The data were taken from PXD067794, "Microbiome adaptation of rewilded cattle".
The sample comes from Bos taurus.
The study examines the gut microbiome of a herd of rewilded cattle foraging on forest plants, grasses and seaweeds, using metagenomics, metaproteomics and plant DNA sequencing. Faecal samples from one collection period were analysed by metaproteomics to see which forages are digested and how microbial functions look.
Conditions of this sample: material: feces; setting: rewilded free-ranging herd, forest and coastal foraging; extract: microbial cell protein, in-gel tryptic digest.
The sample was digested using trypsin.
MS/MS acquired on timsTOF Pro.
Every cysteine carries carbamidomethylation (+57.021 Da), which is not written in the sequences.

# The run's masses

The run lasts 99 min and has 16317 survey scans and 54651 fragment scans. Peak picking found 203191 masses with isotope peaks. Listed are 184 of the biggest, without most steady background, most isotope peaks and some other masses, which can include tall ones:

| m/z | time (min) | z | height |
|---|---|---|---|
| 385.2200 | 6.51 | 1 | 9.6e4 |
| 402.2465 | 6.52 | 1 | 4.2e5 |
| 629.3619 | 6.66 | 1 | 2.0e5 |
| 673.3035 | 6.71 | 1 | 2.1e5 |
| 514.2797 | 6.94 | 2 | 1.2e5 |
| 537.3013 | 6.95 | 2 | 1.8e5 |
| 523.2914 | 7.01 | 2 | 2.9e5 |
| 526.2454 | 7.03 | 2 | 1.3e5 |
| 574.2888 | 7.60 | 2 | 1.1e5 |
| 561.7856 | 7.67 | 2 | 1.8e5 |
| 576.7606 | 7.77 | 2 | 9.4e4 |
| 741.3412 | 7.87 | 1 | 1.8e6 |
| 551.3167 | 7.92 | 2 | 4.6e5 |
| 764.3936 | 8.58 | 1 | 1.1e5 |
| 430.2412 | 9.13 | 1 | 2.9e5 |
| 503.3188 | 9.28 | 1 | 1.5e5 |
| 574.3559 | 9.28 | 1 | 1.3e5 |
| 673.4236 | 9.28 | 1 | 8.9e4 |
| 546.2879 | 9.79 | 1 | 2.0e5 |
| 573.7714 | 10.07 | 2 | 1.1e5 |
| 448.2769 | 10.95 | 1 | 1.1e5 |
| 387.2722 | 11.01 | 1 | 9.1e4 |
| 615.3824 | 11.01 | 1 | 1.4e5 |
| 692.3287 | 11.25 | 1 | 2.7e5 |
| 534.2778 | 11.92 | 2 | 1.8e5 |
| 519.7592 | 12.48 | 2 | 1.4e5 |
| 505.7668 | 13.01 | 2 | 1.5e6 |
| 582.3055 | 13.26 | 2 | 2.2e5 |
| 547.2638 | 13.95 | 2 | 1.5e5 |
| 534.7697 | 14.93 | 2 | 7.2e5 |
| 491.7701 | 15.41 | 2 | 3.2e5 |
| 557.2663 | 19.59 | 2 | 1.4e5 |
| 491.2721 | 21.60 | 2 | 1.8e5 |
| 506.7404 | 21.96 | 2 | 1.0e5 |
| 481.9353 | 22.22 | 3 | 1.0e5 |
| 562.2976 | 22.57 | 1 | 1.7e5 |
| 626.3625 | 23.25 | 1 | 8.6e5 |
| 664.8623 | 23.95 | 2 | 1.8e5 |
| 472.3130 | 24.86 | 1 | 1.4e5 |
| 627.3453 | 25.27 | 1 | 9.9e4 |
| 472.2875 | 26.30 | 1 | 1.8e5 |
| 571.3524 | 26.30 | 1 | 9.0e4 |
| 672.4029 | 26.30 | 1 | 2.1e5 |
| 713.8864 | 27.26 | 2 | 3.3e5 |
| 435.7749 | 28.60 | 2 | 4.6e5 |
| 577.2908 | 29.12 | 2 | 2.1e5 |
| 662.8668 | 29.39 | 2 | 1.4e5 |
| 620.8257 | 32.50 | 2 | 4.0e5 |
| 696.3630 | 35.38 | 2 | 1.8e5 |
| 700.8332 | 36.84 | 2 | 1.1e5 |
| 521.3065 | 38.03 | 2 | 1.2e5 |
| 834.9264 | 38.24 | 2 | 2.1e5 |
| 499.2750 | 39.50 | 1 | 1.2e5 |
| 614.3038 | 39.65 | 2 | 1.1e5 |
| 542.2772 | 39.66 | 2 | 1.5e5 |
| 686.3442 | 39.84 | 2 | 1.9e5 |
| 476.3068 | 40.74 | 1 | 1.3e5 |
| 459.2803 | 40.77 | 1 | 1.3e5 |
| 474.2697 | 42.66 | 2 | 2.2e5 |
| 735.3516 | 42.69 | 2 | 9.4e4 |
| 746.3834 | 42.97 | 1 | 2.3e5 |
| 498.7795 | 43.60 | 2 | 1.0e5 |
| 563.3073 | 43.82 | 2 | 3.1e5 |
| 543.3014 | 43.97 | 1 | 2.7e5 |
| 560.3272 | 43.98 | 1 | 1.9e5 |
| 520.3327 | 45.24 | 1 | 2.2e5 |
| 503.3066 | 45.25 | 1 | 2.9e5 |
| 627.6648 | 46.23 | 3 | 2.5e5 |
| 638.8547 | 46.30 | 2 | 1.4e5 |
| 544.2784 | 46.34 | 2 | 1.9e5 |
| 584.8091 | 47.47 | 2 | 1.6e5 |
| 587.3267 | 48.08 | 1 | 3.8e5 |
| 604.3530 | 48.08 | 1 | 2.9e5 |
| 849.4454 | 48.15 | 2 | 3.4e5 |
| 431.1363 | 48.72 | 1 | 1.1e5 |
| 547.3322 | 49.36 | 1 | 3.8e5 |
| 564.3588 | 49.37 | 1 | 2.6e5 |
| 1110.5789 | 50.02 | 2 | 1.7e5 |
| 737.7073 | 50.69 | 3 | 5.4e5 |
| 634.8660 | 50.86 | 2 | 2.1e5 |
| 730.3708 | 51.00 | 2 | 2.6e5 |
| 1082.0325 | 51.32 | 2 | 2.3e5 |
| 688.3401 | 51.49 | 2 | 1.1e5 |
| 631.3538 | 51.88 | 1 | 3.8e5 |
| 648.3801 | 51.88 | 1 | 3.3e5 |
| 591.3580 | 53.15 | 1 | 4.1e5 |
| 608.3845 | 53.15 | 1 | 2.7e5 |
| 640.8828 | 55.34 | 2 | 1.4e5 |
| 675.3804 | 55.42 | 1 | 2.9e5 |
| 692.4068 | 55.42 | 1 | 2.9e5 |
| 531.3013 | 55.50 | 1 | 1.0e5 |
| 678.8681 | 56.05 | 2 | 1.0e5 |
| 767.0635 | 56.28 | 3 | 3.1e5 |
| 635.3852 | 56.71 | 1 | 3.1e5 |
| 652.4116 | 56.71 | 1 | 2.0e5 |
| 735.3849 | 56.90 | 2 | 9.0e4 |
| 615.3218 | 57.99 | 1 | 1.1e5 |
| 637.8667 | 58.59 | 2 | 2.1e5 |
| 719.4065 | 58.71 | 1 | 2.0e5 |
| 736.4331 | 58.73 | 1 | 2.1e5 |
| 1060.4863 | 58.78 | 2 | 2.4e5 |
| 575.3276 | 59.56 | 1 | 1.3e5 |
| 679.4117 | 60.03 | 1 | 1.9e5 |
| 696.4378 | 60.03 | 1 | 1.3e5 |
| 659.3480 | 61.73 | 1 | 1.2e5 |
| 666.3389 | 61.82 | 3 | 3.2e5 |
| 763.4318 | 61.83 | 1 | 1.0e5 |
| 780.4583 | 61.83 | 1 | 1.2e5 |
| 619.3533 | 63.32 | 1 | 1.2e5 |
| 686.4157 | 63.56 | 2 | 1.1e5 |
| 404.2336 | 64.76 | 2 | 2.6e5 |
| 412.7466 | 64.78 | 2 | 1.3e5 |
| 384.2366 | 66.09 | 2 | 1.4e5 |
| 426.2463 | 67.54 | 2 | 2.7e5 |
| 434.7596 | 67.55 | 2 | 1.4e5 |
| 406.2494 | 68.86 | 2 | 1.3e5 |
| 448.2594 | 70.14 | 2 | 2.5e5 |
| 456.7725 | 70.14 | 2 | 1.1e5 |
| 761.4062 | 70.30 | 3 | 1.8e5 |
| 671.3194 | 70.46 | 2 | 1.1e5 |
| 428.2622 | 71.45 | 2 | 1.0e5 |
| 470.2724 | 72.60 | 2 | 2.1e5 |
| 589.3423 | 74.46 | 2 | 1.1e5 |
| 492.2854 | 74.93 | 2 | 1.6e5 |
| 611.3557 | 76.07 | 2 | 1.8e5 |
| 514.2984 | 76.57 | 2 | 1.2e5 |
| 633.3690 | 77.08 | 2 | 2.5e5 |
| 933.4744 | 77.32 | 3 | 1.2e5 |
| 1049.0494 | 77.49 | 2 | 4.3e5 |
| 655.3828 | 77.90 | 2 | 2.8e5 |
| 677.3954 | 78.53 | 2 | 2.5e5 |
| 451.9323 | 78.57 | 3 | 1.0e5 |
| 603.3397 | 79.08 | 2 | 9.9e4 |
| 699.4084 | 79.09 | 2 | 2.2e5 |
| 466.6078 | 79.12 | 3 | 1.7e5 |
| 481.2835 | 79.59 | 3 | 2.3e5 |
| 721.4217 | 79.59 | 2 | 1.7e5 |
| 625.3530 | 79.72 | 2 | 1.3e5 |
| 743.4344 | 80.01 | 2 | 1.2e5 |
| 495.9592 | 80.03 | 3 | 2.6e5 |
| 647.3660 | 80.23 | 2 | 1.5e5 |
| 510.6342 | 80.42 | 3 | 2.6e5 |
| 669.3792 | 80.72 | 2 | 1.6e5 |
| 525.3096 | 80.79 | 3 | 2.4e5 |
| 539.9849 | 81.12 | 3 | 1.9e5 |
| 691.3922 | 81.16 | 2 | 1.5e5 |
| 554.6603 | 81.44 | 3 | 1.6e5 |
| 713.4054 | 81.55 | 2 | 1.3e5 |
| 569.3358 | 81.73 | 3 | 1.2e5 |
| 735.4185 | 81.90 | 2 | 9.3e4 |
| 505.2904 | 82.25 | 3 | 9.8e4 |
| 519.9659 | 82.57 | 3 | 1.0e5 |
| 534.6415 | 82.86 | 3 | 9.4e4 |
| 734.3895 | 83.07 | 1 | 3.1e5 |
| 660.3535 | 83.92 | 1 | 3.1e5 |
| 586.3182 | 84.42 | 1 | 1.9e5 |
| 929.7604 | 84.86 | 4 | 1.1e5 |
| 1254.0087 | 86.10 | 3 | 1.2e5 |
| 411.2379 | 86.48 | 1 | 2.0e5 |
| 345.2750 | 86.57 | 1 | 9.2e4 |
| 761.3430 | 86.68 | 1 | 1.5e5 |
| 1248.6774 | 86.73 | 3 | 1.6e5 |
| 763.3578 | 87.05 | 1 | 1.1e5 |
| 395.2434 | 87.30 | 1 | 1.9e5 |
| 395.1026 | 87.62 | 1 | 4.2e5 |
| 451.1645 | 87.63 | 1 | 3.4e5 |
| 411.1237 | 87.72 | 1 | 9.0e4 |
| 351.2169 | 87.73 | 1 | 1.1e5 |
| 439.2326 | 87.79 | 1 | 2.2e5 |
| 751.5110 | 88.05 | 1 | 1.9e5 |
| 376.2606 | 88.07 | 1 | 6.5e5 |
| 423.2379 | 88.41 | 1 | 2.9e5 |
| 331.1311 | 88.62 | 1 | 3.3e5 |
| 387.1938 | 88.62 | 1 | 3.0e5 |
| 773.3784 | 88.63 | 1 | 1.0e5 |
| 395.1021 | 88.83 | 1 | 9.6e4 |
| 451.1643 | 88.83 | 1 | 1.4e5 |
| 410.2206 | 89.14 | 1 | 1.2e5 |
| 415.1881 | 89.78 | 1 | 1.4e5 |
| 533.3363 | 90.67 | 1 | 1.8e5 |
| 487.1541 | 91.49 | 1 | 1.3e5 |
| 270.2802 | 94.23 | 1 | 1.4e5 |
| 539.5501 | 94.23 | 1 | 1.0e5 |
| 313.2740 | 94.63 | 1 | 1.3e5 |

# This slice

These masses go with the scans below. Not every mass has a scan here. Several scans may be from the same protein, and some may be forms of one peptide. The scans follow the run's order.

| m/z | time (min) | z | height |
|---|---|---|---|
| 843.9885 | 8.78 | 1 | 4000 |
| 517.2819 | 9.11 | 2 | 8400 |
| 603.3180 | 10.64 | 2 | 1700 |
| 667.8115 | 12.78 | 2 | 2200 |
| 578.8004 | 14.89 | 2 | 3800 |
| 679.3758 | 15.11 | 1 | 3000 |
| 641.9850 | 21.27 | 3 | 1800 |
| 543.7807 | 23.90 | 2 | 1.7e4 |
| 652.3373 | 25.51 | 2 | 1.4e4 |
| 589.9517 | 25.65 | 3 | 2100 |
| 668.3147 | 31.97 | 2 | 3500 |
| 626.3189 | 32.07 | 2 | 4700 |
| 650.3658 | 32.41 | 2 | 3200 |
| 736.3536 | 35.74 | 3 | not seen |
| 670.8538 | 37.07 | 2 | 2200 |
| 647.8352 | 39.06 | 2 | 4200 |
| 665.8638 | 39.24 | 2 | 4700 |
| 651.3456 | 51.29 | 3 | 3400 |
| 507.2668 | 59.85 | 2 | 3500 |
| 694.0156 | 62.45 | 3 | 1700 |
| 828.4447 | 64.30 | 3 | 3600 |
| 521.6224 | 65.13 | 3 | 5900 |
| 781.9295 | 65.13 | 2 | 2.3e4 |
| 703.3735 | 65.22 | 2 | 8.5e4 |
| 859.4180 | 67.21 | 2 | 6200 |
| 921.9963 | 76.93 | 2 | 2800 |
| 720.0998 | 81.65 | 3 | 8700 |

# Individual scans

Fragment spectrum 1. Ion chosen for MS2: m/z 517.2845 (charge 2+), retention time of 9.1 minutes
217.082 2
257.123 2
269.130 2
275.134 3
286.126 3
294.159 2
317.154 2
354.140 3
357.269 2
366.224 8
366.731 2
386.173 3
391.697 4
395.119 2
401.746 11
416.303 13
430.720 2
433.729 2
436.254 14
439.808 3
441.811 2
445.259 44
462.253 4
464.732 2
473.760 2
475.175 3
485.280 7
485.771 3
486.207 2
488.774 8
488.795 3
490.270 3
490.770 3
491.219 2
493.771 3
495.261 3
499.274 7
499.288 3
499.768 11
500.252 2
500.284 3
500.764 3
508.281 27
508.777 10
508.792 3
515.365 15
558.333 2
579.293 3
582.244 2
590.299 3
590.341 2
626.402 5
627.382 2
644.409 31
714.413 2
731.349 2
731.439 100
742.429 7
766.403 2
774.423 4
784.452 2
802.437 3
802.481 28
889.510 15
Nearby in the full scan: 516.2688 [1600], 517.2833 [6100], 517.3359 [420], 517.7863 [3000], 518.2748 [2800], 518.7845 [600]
Annotated peaks: int SE = 217.08 | y6 2+ = 366.22 | y7 2+ = 401.75 | y8-H2O 2+ = 436.25 | y8 2+ = 445.26 | y9 2+ = 488.77 | p-H2O 2+ = 508.28 | p-NH3 2+ = 508.78 | y4 = 515.37 | y5-H2O = 626.40 | y5-NH3 = 627.38 | y5 = 644.41 | y6-NH3 = 714.41 | y6 = 731.44 | y7 = 802.48 | y8 = 889.51
Ranking:
#1 GSSASEVLKR (confidence 0.99)
From: Solute carrier family 25 member 3 (SLC25A3, P12234)

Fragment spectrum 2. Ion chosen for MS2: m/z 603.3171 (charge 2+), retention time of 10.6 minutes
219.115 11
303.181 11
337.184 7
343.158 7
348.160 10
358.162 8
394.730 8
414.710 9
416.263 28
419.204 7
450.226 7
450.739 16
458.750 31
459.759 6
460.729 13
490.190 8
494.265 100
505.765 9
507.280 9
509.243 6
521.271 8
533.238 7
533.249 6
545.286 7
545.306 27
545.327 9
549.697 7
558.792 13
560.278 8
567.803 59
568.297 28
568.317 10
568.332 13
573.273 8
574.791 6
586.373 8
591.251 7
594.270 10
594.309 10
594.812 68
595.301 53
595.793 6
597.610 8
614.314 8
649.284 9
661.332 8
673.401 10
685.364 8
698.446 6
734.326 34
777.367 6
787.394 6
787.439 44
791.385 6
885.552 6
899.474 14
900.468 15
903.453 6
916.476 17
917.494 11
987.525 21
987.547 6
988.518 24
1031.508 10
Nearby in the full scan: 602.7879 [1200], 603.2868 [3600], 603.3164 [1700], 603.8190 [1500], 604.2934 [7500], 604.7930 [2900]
Annotated peaks: b2 = 219.12 | y2 = 303.18 | y3 = 416.26 | y7-NH3 2+ = 450.23 | y7 2+ = 458.75 | y8 2+ = 494.27 | b5 = 533.24 | y4 = 545.31 | y9-H2O 2+ = 558.79 | y9 2+ = 567.80 | p-H2O 2+ = 594.31 | p-NH3 2+ = 594.81 | b6 = 661.33 | y5 = 673.40 | y6 = 787.44 | y7-NH3 = 899.47 | b8 = 903.45 | y7 = 916.48 | y8 = 987.53 | b9 = 1031.51
Ranking:
#1 AFAENKEIQR (confidence 0.99)
From: Anterior gradient 2, protein disulphide isomerase family member (AGR2, F1N3J3)

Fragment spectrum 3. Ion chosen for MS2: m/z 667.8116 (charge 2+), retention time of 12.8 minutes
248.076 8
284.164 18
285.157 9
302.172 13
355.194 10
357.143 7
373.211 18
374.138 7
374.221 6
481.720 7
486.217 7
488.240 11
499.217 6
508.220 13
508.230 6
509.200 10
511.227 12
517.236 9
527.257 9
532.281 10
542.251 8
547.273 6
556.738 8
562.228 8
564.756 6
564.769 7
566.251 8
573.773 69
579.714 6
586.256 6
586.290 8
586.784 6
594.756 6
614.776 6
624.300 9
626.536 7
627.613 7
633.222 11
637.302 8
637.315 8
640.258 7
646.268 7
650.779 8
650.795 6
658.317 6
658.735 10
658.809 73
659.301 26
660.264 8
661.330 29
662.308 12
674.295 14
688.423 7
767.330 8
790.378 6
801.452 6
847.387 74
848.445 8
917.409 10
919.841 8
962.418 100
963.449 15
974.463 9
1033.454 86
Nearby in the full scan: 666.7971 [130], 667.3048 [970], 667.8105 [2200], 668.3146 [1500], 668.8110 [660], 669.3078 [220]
Annotated peaks: no ion series assigned
Ranking: unassigned

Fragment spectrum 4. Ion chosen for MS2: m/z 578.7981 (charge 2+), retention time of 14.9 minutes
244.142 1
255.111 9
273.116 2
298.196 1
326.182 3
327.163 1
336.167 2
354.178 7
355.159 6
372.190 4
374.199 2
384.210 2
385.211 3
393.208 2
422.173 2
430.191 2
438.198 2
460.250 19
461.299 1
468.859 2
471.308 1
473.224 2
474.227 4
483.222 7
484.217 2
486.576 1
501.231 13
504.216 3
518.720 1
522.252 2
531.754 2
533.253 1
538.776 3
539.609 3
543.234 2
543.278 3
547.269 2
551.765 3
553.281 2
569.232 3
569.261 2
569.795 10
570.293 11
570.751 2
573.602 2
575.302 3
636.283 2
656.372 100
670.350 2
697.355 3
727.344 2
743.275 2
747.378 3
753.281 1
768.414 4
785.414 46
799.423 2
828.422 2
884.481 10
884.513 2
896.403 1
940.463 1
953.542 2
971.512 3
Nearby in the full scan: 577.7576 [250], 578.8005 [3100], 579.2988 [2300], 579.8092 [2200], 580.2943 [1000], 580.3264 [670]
Annotated peaks: b3-H2O = 255.11 | b3 = 273.12 | b4-H2O = 354.18 | b4-NH3 = 355.16 | b4 = 372.19 | y7-H2O 2+ = 384.21 | y7 2+ = 393.21 | int NSVE = 430.19 | y4 = 460.25 | b5-H2O = 483.22 | b5 = 501.23 | y10 2+ = 543.28 | p-H2O 2+ = 569.80 | p-NH3 2+ = 570.29 | y6 = 656.37 | b7 = 697.36 | y7 = 785.41 | y8 = 884.48 | y9 = 971.51
Ranking:
#1 ANSVEPVPSTR (confidence 0.99)
From: Villin-1 (VIL1, Q3SZP7)

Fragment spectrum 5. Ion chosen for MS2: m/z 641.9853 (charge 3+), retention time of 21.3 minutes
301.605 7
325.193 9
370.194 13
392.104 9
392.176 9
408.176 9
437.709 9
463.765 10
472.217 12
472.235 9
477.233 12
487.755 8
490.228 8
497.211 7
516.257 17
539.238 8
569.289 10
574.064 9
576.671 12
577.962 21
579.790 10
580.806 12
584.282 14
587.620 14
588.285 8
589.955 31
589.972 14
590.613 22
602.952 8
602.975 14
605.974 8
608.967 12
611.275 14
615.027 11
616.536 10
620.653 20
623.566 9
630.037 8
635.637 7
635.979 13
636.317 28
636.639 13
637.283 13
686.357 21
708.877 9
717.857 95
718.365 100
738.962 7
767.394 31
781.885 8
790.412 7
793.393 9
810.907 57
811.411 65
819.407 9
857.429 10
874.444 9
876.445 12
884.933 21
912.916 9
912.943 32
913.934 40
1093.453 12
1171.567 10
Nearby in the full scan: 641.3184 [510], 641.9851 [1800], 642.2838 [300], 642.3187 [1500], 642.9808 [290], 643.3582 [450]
Annotated peaks: y7 2+ = 437.71 | b5-H2O = 472.22 | b5 = 490.23 | y10 2+ = 579.79 | y15 3+ = 589.96 | p-CH4SO 3+ = 620.65 | p-H2O 3+ = 635.98 | y11 2+ = 636.32 | y12 2+ = 717.86 | y12 2+ isotope = 718.37 | y13 2+ = 767.39 | y14 2+ = 810.91 | y14 2+ isotope = 811.41 | y16 2+ = 912.94
Ranking:
#1 VGM[Oxidation]SVYIQGVASEHM[Oxidation]KR (confidence 0.90)
From: Galectin-4 (LGALS4, Q3T0D6)

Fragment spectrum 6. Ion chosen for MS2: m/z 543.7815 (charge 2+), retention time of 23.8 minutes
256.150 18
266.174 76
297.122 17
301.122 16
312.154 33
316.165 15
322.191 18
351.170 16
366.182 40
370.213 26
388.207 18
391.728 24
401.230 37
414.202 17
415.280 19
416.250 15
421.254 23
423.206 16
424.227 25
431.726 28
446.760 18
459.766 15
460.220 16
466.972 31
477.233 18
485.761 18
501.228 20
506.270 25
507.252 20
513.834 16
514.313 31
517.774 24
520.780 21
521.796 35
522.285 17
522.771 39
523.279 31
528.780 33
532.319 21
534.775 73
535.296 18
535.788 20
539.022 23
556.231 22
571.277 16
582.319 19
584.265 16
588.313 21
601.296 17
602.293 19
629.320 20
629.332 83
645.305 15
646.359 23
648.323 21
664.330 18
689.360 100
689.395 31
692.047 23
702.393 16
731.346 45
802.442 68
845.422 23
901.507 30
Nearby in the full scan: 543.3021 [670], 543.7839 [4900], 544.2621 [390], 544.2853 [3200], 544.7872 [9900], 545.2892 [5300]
Annotated peaks: y4 2+ = 266.17 | b3 = 312.15 | y6 2+ = 388.21 | y3-NH3 = 401.23 | y7-NH3 2+ = 423.21 | y7 2+ = 431.73 | y4-NH3 = 514.31 | p-H2O 2+ = 534.78 | b5 = 556.23 | y5-NH3 = 629.33 | y5 = 646.36 | y7-NH3 = 845.42
Ranking:
#1 [Gln->pyro-Glu]-QISEDLRSR (confidence 0.90)
From: Fibrinogen alpha chain (FGA, P02672)

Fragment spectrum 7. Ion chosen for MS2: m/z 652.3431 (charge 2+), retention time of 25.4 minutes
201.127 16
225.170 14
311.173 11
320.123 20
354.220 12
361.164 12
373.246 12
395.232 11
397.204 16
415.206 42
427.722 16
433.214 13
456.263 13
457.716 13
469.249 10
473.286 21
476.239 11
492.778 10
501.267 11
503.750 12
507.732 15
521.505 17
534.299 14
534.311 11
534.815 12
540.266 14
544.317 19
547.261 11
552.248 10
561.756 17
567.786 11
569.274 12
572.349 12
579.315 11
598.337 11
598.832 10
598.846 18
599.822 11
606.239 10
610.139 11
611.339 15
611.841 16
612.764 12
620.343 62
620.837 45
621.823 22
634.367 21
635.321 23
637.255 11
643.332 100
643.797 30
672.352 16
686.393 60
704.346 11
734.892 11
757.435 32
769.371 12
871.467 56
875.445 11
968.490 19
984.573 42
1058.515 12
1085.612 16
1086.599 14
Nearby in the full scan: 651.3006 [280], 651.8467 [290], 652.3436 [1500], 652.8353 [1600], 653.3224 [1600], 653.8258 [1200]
Annotated peaks: b3 = 320.12 | b4-H2O = 415.21 | y8-NH3 2+ = 427.72 | b4 = 433.21 | y4-NH3 = 456.26 | y4 = 473.29 | y9 2+ = 492.78 | y10-H2O 2+ = 534.30 | b5 = 547.26 | y5 = 572.35 | p-CH4SO 2+ = 620.34 | p-H2O 2+ = 643.33 | y6 = 686.39 | y7 = 757.44 | y8 = 871.47 | y9 = 984.57 | b10 = 1058.52 | y10 = 1085.61
Ranking:
#1 M[Oxidation]ATLNANVQVAR (confidence 0.99)
From: Elastase, neutrophil expressed (ELANE, G3MWP1)

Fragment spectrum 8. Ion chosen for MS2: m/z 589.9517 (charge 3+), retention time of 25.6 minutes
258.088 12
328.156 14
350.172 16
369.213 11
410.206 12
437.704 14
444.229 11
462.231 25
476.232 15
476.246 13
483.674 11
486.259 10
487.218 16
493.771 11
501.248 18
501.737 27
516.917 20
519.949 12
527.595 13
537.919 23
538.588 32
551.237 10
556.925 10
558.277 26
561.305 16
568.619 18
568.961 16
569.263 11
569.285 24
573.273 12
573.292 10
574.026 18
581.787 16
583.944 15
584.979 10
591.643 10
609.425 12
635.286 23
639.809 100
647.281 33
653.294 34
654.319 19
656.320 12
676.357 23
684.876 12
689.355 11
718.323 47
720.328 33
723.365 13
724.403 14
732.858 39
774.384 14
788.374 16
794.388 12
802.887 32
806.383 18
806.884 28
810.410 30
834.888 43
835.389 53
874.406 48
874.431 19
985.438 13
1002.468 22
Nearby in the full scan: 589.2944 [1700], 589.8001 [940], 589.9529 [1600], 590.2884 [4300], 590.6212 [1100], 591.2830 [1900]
Against scan 5, the neutral mass is about 156.10 Da lighter. Moved by the same mass, divided by the ion's charge: scan 5's y10 2+ to 501.74 (y9 2+ here), y11 2+ to 558.28 (y10 2+ here), y12 2+ to 639.81 (y11 2+ here), y14 2+ to 732.86 (y13 2+ here), y15 3+ to 537.92 (y14 3+ here).
Annotated peaks: int SVY = 350.17 | y8 2+ = 437.70 | int YIQG = 462.23 | y9 2+ = 501.74 | y14 3+ = 537.92 | y15 3+ = 556.93 | y10 2+ = 558.28 | p-CH4SO 3+ = 568.62 | p-H2O 3+ = 583.94 | b6-H2O = 635.29 | y11 2+ = 639.81 | y5 = 647.28 | b6 = 653.29 | y6-CH4SO = 654.32 | y6 = 718.32 | y13 2+ = 732.86 | y15-CH4SO 2+ = 802.89 | y14 2+ = 806.38 | y14 2+ isotope = 806.88 | y8-CH4SO = 810.41 | y15 2+ = 834.89 | y15 2+ isotope = 835.39 | y8 = 874.41 | y9-NH3 = 985.44 | y9 = 1002.47
Ranking:
#1 VGM[Oxidation]SVYIQGVASEHM[Oxidation]K (confidence 0.99)
From: Galectin-4 (LGALS4, Q3T0D6)

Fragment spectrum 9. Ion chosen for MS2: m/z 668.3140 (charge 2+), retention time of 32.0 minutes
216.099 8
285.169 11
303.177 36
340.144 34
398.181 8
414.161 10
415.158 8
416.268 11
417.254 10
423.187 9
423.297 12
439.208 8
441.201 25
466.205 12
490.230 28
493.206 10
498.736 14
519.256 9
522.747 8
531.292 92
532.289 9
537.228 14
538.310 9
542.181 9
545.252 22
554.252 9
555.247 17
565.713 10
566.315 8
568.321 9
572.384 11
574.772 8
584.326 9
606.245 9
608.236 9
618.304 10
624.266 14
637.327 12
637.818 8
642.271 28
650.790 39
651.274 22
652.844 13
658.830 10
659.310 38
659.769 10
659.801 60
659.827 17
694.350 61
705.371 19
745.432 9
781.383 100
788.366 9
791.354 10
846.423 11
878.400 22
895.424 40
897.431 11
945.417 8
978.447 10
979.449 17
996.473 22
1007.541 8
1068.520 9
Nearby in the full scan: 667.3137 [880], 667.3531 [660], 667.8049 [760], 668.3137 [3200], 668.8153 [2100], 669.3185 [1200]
Annotated peaks: int TN = 216.10 | y2 = 303.18 | b3 = 340.14 | y3 = 416.27 | b4-H2O = 423.19 | y7-H2O 2+ = 439.21 | b4 = 441.20 | y8-NH3 2+ = 490.23 | y8 2+ = 498.74 | y4 = 531.29 | b5-H2O = 537.23 | y9-H2O 2+ = 554.25 | b5 = 555.25 | b6-H2O = 624.27 | b6 = 642.27 | p-H2O 2+ = 659.31 | p-NH3 2+ = 659.80 | y5 = 694.35 | y6 = 781.38 | y7-NH3 = 878.40 | y7 = 895.42 | y8-H2O = 978.45 | y8-NH3 = 979.45 | y8 = 996.47
Ranking:
#1 [Gln->pyro-Glu]-QVETNSYDIQR (confidence 0.99)
From: Villin-1 (VIL1, Q3SZP7)

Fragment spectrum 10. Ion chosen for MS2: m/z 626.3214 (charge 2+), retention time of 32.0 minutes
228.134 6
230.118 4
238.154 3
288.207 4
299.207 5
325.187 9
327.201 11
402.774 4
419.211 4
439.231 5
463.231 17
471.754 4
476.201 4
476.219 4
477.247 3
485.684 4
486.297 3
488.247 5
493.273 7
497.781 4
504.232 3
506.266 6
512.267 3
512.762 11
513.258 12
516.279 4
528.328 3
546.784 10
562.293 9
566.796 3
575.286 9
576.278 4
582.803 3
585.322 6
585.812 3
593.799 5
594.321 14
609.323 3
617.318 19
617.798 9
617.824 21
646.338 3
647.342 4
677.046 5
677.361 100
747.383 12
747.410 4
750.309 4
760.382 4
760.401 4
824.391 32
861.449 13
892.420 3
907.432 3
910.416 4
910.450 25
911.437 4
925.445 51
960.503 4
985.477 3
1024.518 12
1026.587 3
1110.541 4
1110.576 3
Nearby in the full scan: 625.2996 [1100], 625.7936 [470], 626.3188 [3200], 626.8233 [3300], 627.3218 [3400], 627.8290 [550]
Annotated peaks: b3 = 228.13 | y2 = 288.21 | a4 = 299.21 | b4 = 327.20 | y7 2+ = 463.23 | y8 2+ = 512.76 | y9 2+ = 562.29 | b6 = 575.29 | p-CH4SO 2+ = 594.32 | p-H2O 2+ = 617.32 | p-NH3 2+ = 617.80 | p-H2O 2+ isotope = 617.82 | y5 = 677.36 | y6-CH4SO = 760.40 | y6 = 824.39 | y7-CH4SO = 861.45 | y7-H2O = 907.43 | y7 = 925.45 | y8 = 1024.52
Ranking:
#1 AGVVTM[Oxidation]PEYLR (confidence 0.99)
From: Sodium/glucose cotransporter 1 (SLC5A1, F1MD24)

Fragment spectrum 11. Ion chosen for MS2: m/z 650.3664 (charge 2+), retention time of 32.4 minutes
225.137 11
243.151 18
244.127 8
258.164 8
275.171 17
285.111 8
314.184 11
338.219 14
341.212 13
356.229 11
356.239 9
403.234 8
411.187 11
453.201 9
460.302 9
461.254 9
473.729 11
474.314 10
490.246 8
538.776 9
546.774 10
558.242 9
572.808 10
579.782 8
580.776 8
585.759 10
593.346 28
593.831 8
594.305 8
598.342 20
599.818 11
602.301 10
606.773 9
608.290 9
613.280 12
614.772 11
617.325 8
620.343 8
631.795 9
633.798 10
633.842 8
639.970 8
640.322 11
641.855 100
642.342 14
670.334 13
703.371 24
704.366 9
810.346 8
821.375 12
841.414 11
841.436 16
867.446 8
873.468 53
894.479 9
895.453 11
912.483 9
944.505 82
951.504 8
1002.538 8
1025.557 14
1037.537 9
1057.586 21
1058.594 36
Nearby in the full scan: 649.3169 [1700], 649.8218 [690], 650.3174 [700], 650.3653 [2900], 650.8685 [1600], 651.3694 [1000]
Annotated peaks: b2-H2O = 225.14 | y2 = 275.17 | b3-H2O = 338.22 | b3 = 356.23 | y11 2+ = 593.35 | p-NH3 2+ = 641.86 | y6 = 703.37 | b8 = 841.44 | y8 = 873.47 | b9-H2O = 894.48 | b9-NH3 = 895.45 | b9 = 912.48 | y9 = 944.51 | b10 = 1025.56 | y10 = 1057.59
Ranking:
#1 NKLAGLEDALQK (confidence 0.99)
From: Keratin 6A (KRT6B, A0AAF6ZD56) (or a close relative)

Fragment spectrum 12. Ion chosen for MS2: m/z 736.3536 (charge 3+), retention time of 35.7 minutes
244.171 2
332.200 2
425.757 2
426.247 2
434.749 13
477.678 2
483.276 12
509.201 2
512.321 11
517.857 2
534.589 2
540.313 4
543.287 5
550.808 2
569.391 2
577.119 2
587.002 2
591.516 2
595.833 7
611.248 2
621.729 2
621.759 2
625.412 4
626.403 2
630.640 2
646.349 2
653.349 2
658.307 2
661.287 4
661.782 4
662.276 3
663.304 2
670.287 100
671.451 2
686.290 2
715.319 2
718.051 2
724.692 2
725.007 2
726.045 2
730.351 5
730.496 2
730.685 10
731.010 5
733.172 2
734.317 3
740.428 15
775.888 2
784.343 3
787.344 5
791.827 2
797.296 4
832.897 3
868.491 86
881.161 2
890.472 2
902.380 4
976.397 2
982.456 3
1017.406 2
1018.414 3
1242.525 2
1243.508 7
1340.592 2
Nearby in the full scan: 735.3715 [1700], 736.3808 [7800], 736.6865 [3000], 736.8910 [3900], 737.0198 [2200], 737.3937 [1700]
Annotated peaks: b7 2+ = 434.75 | b8 2+ = 483.28 | y9 2+ = 509.20 | b4 = 512.32 | y5 = 543.29 | b10 2+ = 595.83 | y11 2+ = 621.76 | b5 = 625.41 | b11 2+ = 653.35 | y6 = 658.31 | y12-H2O 2+ = 661.29 | y12-NH3 2+ = 661.78 | y12 2+ = 670.29 | p-H2O 3+ = 730.35 | p-NH3 3+ = 730.69 | y13 2+ = 734.32 | b6 = 740.43 | y7 = 787.34 | y14 2+ = 791.83 | b14 2+ = 832.90 | b7 = 868.49 | y8 = 902.38 | b17 2+ = 982.46 | y9 = 1017.41 | y11 = 1242.53
Ranking:
#1 RLLELDQPPQDDEDPDSPK (confidence 0.99)
From: Cathelicidin-1 (CATHL1, P22226)

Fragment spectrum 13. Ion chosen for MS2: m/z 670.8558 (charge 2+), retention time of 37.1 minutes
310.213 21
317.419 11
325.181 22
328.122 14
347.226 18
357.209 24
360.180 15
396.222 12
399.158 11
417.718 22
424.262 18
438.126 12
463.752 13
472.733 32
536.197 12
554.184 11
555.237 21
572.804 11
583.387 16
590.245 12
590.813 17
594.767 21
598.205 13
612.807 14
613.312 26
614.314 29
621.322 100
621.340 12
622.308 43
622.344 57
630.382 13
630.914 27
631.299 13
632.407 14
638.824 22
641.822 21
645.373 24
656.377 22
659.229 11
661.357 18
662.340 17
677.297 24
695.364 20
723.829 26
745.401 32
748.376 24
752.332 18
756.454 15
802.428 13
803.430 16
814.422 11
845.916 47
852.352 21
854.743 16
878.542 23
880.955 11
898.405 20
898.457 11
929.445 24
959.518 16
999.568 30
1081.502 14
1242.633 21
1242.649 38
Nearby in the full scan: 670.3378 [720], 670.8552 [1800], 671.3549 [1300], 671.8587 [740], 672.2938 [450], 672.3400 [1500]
Annotated peaks: no ion series assigned
Ranking: unknown

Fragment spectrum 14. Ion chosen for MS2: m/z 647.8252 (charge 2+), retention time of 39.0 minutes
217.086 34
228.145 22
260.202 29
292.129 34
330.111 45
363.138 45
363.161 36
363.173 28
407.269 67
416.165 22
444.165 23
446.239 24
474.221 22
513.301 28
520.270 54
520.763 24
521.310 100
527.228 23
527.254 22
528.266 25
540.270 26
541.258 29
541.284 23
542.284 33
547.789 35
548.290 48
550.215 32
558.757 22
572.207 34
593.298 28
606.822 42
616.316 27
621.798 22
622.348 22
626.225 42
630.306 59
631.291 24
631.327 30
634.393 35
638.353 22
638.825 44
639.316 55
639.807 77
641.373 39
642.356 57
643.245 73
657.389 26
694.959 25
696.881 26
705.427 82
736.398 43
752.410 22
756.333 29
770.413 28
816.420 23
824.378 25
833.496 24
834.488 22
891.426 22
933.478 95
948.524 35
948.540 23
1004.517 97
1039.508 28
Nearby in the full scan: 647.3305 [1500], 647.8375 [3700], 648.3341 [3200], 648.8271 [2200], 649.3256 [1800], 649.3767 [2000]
Annotated peaks: y2 = 260.20 | b3-H2O = 330.11 | y3 = 407.27 | int ALNF = 446.24 | y4 = 521.31 | y9 2+ = 547.79 | y9 2+ isotope = 548.29 | b5-H2O = 572.21 | y5 = 634.39 | p-H2O 2+ = 638.83 | p-NH3 2+ = 639.32 | b6-H2O = 643.25 | y6 = 705.43 | b7-H2O = 756.33 | y7 = 833.50
Ranking:
#1 EAM[Oxidation]NQALNFIK (confidence 0.99)
From: Villin-1 (VIL1, Q3SZP7)

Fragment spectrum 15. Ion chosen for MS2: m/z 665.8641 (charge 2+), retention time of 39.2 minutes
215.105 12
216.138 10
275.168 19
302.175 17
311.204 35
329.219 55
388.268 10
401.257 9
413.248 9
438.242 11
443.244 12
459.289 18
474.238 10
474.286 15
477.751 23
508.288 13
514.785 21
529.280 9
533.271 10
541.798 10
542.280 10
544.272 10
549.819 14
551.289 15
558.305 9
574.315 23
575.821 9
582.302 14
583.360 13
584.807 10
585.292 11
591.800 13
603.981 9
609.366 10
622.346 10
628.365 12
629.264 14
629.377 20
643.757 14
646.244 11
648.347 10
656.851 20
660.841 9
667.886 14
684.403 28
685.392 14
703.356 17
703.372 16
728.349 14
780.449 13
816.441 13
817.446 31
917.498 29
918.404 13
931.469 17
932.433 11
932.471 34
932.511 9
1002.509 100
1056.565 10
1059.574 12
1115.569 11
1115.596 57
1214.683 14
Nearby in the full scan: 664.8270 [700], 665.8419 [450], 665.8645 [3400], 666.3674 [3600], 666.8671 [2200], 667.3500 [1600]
Annotated peaks: b2 = 216.14 | y2 = 275.17 | b3-H2O = 311.20 | b3 = 329.22 | y4 = 459.29 | y10 2+ = 558.31 | y5 = 574.32 | y11 2+ = 622.35 | b6 = 628.37 | p-H2O 2+ = 656.85 | y6 = 703.36 | y7 = 816.44 | y8 = 931.47 | y9 = 1002.51 | b10 = 1056.57 | y10 = 1115.60
Ranking:
#1 SKLADLEDALQK (confidence 0.99)
From: KRT6A protein (KRT6A, A4FV94)

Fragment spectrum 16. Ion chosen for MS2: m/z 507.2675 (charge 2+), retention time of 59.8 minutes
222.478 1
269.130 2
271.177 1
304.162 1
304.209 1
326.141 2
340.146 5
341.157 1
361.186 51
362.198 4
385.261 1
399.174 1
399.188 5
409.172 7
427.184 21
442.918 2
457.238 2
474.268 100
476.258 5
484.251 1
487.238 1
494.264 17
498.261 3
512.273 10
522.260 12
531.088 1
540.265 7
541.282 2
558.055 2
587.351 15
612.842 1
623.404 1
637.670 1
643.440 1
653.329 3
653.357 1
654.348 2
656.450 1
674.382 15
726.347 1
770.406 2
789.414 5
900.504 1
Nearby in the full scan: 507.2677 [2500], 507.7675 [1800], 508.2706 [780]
Annotated peaks: y2 = 304.16 | b3 = 340.15 | y3 = 361.19 | a4 = 399.19 | b4-H2O = 409.17 | b4 = 427.18 | y4-NH3 = 457.24 | y4 = 474.27 | p-H2O 2+ = 498.26 | a5 = 512.27 | b5-H2O = 522.26 | b5 = 540.27 | y5 = 587.35 | b6 = 653.36 | y6 = 674.38 | y7 = 789.41
Ranking:
#1 [Gln->pyro-Glu]-QLDSILGER (confidence 0.85)
#2 [Gln->pyro-Glu]-QLDSLLGER (confidence 0.15)
The I/L forms fit the peaks equally well.
From: KRT6A protein (KRT6A, A4FV94)

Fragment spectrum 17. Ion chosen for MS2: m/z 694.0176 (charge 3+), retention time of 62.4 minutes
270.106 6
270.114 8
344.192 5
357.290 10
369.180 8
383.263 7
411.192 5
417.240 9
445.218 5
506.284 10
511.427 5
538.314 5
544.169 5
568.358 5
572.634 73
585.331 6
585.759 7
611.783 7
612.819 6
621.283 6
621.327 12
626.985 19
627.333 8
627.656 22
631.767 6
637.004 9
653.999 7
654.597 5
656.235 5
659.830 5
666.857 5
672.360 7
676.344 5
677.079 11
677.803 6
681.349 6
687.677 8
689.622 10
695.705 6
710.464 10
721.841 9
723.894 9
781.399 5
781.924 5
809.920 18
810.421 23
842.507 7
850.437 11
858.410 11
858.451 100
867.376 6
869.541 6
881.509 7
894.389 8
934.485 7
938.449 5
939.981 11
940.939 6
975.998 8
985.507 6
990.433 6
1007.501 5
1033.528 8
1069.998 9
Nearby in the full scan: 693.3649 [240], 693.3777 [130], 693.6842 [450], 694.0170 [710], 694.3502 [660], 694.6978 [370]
Annotated peaks: no ion series assigned
Ranking: no confident match

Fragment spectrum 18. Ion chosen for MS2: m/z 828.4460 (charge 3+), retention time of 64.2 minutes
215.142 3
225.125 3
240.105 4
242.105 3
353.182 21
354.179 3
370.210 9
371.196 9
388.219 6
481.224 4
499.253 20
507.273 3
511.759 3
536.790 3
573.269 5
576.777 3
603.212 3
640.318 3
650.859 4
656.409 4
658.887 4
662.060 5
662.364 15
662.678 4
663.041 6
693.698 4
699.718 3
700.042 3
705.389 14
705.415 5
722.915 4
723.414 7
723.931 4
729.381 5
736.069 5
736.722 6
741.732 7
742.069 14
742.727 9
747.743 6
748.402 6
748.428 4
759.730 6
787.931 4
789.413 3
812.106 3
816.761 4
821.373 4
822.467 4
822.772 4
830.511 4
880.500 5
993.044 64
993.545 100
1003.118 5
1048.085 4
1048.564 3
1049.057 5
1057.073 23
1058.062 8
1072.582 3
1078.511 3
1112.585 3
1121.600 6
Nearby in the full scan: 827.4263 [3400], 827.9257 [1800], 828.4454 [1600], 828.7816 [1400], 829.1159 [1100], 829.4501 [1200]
Annotated peaks: a2 = 215.14 | b2-H2O = 225.13 | b3-H2O = 353.18 | int QQP = 354.18 | int LQQ = 370.21 | b3 = 371.20 | b4 = 499.25 | y12 2+ = 658.89 | y13 2+ = 722.92 | y13 2+ isotope = 723.41 | y20 3+ = 747.74 | b7-H2O = 821.37 | p-NH3 3+ = 822.77 | y16 2+ = 880.50 | y18 2+ = 993.04 | y18 2+ isotope = 993.55 | y19-NH3 2+ = 1048.56 | y19-NH3 2+ isotope = 1049.06 | y19 2+ = 1057.07 | y20-NH3 2+ = 1112.59
Ranking:
#1 ELQQPQDSLQLSLGNALFTKPR (confidence 0.60)
From: Plasma serine protease inhibitor (SERPINA5, Q9N2I2), if the peptide is right

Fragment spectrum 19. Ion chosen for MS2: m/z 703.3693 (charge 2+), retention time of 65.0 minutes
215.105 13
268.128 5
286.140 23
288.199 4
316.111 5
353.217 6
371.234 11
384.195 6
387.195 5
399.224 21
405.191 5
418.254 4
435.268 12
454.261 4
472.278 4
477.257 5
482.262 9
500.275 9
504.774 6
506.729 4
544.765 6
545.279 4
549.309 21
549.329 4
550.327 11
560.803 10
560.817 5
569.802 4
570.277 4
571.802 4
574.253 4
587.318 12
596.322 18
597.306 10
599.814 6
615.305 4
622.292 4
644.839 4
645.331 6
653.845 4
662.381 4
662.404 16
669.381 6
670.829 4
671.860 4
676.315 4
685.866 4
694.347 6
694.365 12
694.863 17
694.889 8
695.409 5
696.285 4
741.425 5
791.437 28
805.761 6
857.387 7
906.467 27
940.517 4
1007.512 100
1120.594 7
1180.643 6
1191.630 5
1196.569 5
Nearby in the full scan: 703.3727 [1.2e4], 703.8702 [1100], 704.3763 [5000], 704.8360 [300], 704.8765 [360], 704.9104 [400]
Annotated peaks: b2 = 215.11 | b3-H2O = 268.13 | b3 = 286.14 | y2 = 288.20 | b4 = 399.22 | y3 = 435.27 | a5 = 472.28 | b5-H2O = 482.26 | b5 = 500.28 | y4 = 549.31 | y9 2+ = 560.80 | y10-H2O 2+ = 587.32 | y10 2+ = 596.32 | b6 = 615.31 | y11-H2O 2+ = 644.84 | y11-NH3 2+ = 645.33 | y11 2+ = 653.85 | y5 = 662.40 | p-H2O 2+ = 694.37 | p-NH3 2+ = 694.86 | y6 = 791.44 | y7 = 906.47 | y8 = 1007.51 | y9 = 1120.59 | y10 = 1191.63
Ranking:
#1 VDALTDEINFLR (confidence 0.99)
From: KRT6A protein (KRT6A, A4FV94)

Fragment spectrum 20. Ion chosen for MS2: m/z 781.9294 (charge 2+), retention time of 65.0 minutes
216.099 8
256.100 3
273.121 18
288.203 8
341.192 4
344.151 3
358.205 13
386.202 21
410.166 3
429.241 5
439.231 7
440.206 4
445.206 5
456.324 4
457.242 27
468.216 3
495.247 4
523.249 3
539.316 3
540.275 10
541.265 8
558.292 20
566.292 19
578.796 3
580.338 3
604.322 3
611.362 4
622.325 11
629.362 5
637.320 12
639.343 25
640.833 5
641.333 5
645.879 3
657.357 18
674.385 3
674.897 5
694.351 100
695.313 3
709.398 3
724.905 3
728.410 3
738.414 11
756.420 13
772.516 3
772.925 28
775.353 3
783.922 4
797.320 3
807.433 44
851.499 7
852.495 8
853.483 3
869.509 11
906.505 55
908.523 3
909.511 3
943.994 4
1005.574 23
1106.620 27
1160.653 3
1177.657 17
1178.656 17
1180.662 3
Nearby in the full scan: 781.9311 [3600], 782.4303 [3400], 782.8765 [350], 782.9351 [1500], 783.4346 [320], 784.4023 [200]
Annotated peaks: b2 = 216.10 | b3 = 273.12 | y2 = 288.20 | b4 = 386.20 | b5-H2O = 439.23 | b5-NH3 = 440.21 | b5 = 457.24 | b6-H2O = 540.28 | b6-NH3 = 541.27 | b6 = 558.29 | y4 = 566.29 | y11-H2O 2+ = 580.34 | a7 = 629.36 | y5 = 637.32 | b7-H2O = 639.34 | y12 2+ = 645.88 | b7 = 657.36 | y13 2+ = 674.39 | y6 = 694.35 | y14 2+ = 724.91 | b8-H2O = 738.41 | b8 = 756.42 | p-H2O 2+ = 772.93 | y7 = 807.43 | b9-H2O = 851.50 | b9-NH3 = 852.50 | b9 = 869.51 | y8 = 906.51 | b10-H2O = 908.52 | b10-NH3 = 909.51 | y9 = 1005.57 | y10 = 1106.62 | y11 = 1177.66 | y11 isotope = 1178.66
Ranking:
#1 NTGIATVVLGAYDLR (confidence 0.99)
From: Azurocidin (AZU1, A0AAA9RU90)

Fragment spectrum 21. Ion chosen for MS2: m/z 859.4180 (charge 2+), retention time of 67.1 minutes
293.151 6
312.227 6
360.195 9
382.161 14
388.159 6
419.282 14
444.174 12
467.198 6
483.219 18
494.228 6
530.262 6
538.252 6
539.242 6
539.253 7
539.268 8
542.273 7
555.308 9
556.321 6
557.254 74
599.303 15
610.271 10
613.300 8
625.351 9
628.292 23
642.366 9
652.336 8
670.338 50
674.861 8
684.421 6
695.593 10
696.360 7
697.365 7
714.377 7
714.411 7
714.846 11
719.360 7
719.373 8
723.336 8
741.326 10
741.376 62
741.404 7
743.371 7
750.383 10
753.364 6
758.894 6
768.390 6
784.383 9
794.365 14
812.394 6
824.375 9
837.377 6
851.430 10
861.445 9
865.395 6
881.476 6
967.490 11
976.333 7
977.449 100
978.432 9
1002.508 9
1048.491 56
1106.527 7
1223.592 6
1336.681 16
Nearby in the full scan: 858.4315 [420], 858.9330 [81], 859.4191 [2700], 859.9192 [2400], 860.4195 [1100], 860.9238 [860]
Annotated peaks: no ion series assigned
Ranking: unassigned

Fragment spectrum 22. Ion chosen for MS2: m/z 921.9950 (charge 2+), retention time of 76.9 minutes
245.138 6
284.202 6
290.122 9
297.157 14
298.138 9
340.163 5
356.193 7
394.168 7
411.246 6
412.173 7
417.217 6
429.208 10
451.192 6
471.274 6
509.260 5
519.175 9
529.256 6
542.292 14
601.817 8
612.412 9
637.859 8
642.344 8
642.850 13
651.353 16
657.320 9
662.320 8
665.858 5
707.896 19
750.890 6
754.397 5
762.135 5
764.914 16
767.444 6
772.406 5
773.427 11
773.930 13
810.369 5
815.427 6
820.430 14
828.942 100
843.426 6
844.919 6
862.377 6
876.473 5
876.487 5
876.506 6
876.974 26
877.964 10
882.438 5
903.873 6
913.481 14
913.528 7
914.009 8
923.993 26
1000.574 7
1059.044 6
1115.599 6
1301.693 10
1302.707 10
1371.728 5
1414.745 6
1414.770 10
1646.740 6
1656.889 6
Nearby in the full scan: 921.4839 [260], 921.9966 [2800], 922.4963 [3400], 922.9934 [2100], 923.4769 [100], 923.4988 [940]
Annotated peaks: y3-H2O = 297.16 | y3-NH3 = 298.14 | int NQP = 340.16 | int INQ = 356.19 | y4 = 429.21 | y5 = 542.29 | b10 2+ = 601.82 | b11-H2O 2+ = 642.34 | b11-H2O 2+ isotope = 642.85 | b11 2+ = 651.35 | b12 2+ = 707.90 | b13 2+ = 764.91 | b14-NH3 2+ = 820.43 | b14 2+ = 828.94 | y8 = 843.43 | p-NH3 2+ = 913.48 | b8 = 1000.57 | b9 = 1115.60 | b11 = 1301.69 | b12 = 1414.77 | b14 = 1656.89
Ranking:
#1 VALFRNWIDSVINQPA (confidence 0.99)
From: Azurocidin (AZU1, A0AAA9RU90)

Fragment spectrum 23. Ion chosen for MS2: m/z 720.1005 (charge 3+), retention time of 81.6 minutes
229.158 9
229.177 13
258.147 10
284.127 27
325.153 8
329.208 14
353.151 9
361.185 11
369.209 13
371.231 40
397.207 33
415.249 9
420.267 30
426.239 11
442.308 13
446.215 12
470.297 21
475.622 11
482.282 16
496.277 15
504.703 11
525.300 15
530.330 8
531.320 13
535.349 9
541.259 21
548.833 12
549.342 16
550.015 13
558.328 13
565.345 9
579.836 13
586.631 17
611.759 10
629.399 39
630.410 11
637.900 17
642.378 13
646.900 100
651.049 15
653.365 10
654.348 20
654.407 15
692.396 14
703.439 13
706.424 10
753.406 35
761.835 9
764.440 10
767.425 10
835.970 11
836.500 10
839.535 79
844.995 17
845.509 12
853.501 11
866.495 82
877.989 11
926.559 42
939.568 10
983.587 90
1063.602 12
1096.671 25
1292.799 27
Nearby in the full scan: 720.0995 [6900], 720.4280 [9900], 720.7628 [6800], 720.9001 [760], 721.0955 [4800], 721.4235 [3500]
Annotated peaks: no ion series assigned
Ranking: unidentified

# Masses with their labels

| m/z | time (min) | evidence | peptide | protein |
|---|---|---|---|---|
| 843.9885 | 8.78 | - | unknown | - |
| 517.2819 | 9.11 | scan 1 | GSSASEVLKR | SLC25A3 |
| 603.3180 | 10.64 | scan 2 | AFAENKEIQR | AGR2 |
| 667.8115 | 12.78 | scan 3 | unknown | - |
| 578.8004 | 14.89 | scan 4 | ANSVEPVPSTR | VIL1 |
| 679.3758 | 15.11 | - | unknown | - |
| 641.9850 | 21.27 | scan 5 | VGM[Oxidation]SVYIQGVASEHM[Oxidation]KR | LGALS4 |
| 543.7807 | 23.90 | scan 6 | [Gln->pyro-Glu]-QISEDLRSR | FGA |
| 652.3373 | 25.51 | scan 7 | M[Oxidation]ATLNANVQVAR | ELANE |
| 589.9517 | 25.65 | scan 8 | VGM[Oxidation]SVYIQGVASEHM[Oxidation]K | LGALS4 |
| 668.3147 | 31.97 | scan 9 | [Gln->pyro-Glu]-QVETNSYDIQR | VIL1 |
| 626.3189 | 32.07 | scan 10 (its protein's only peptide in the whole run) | AGVVTM[Oxidation]PEYLR | SLC5A1 (rests on one peptide) |
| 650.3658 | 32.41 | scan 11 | NKLAGLEDALQK | KRT6B (or a close relative) |
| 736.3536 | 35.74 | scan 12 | RLLELDQPPQDDEDPDSPK | CATHL1 |
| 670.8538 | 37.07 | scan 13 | unknown | - |
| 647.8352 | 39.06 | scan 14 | EAM[Oxidation]NQALNFIK | VIL1 |
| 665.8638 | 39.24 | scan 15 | SKLADLEDALQK | KRT6A |
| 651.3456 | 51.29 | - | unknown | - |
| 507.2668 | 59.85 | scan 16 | [Gln->pyro-Glu]-QLDSILGER | KRT6A |
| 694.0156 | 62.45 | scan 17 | unknown | - |
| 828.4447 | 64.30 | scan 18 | ELQQPQDSLQLSLGNALFTKPR (uncertain) | SERPINA5, if the peptide is right |
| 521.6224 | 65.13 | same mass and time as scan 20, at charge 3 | NTGIATVVLGAYDLR | AZU1 |
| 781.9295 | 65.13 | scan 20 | NTGIATVVLGAYDLR | AZU1 |
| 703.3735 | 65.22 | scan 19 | VDALTDEINFLR | KRT6A |
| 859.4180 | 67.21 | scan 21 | unknown | - |
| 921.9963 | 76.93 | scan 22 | VALFRNWIDSVINQPA | AZU1 |
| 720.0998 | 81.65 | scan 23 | unknown | - |

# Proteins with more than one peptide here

- Scans 4, 9 and 14: 3 peptides of Villin-1 (VIL1, Q3SZP7). These scans cover residues 128-138, 310-320 and 506-516 of its 827 residues.
- Scans 5 and 8: 2 peptides of Galectin-4 (LGALS4, Q3T0D6). These scans cover residues 29-45 of its 332 residues.
- Scans 15, 16 and 19: 3 peptides of KRT6A protein (KRT6A, A4FV94). These scans cover residues 224-232, 288-299 and 425-436 of its 571 residues.
- Scans 20 and 22: 2 peptides of Azurocidin (AZU1, A0AAA9RU90). These scans cover residues 279-293 and 437-452 of its 452 residues.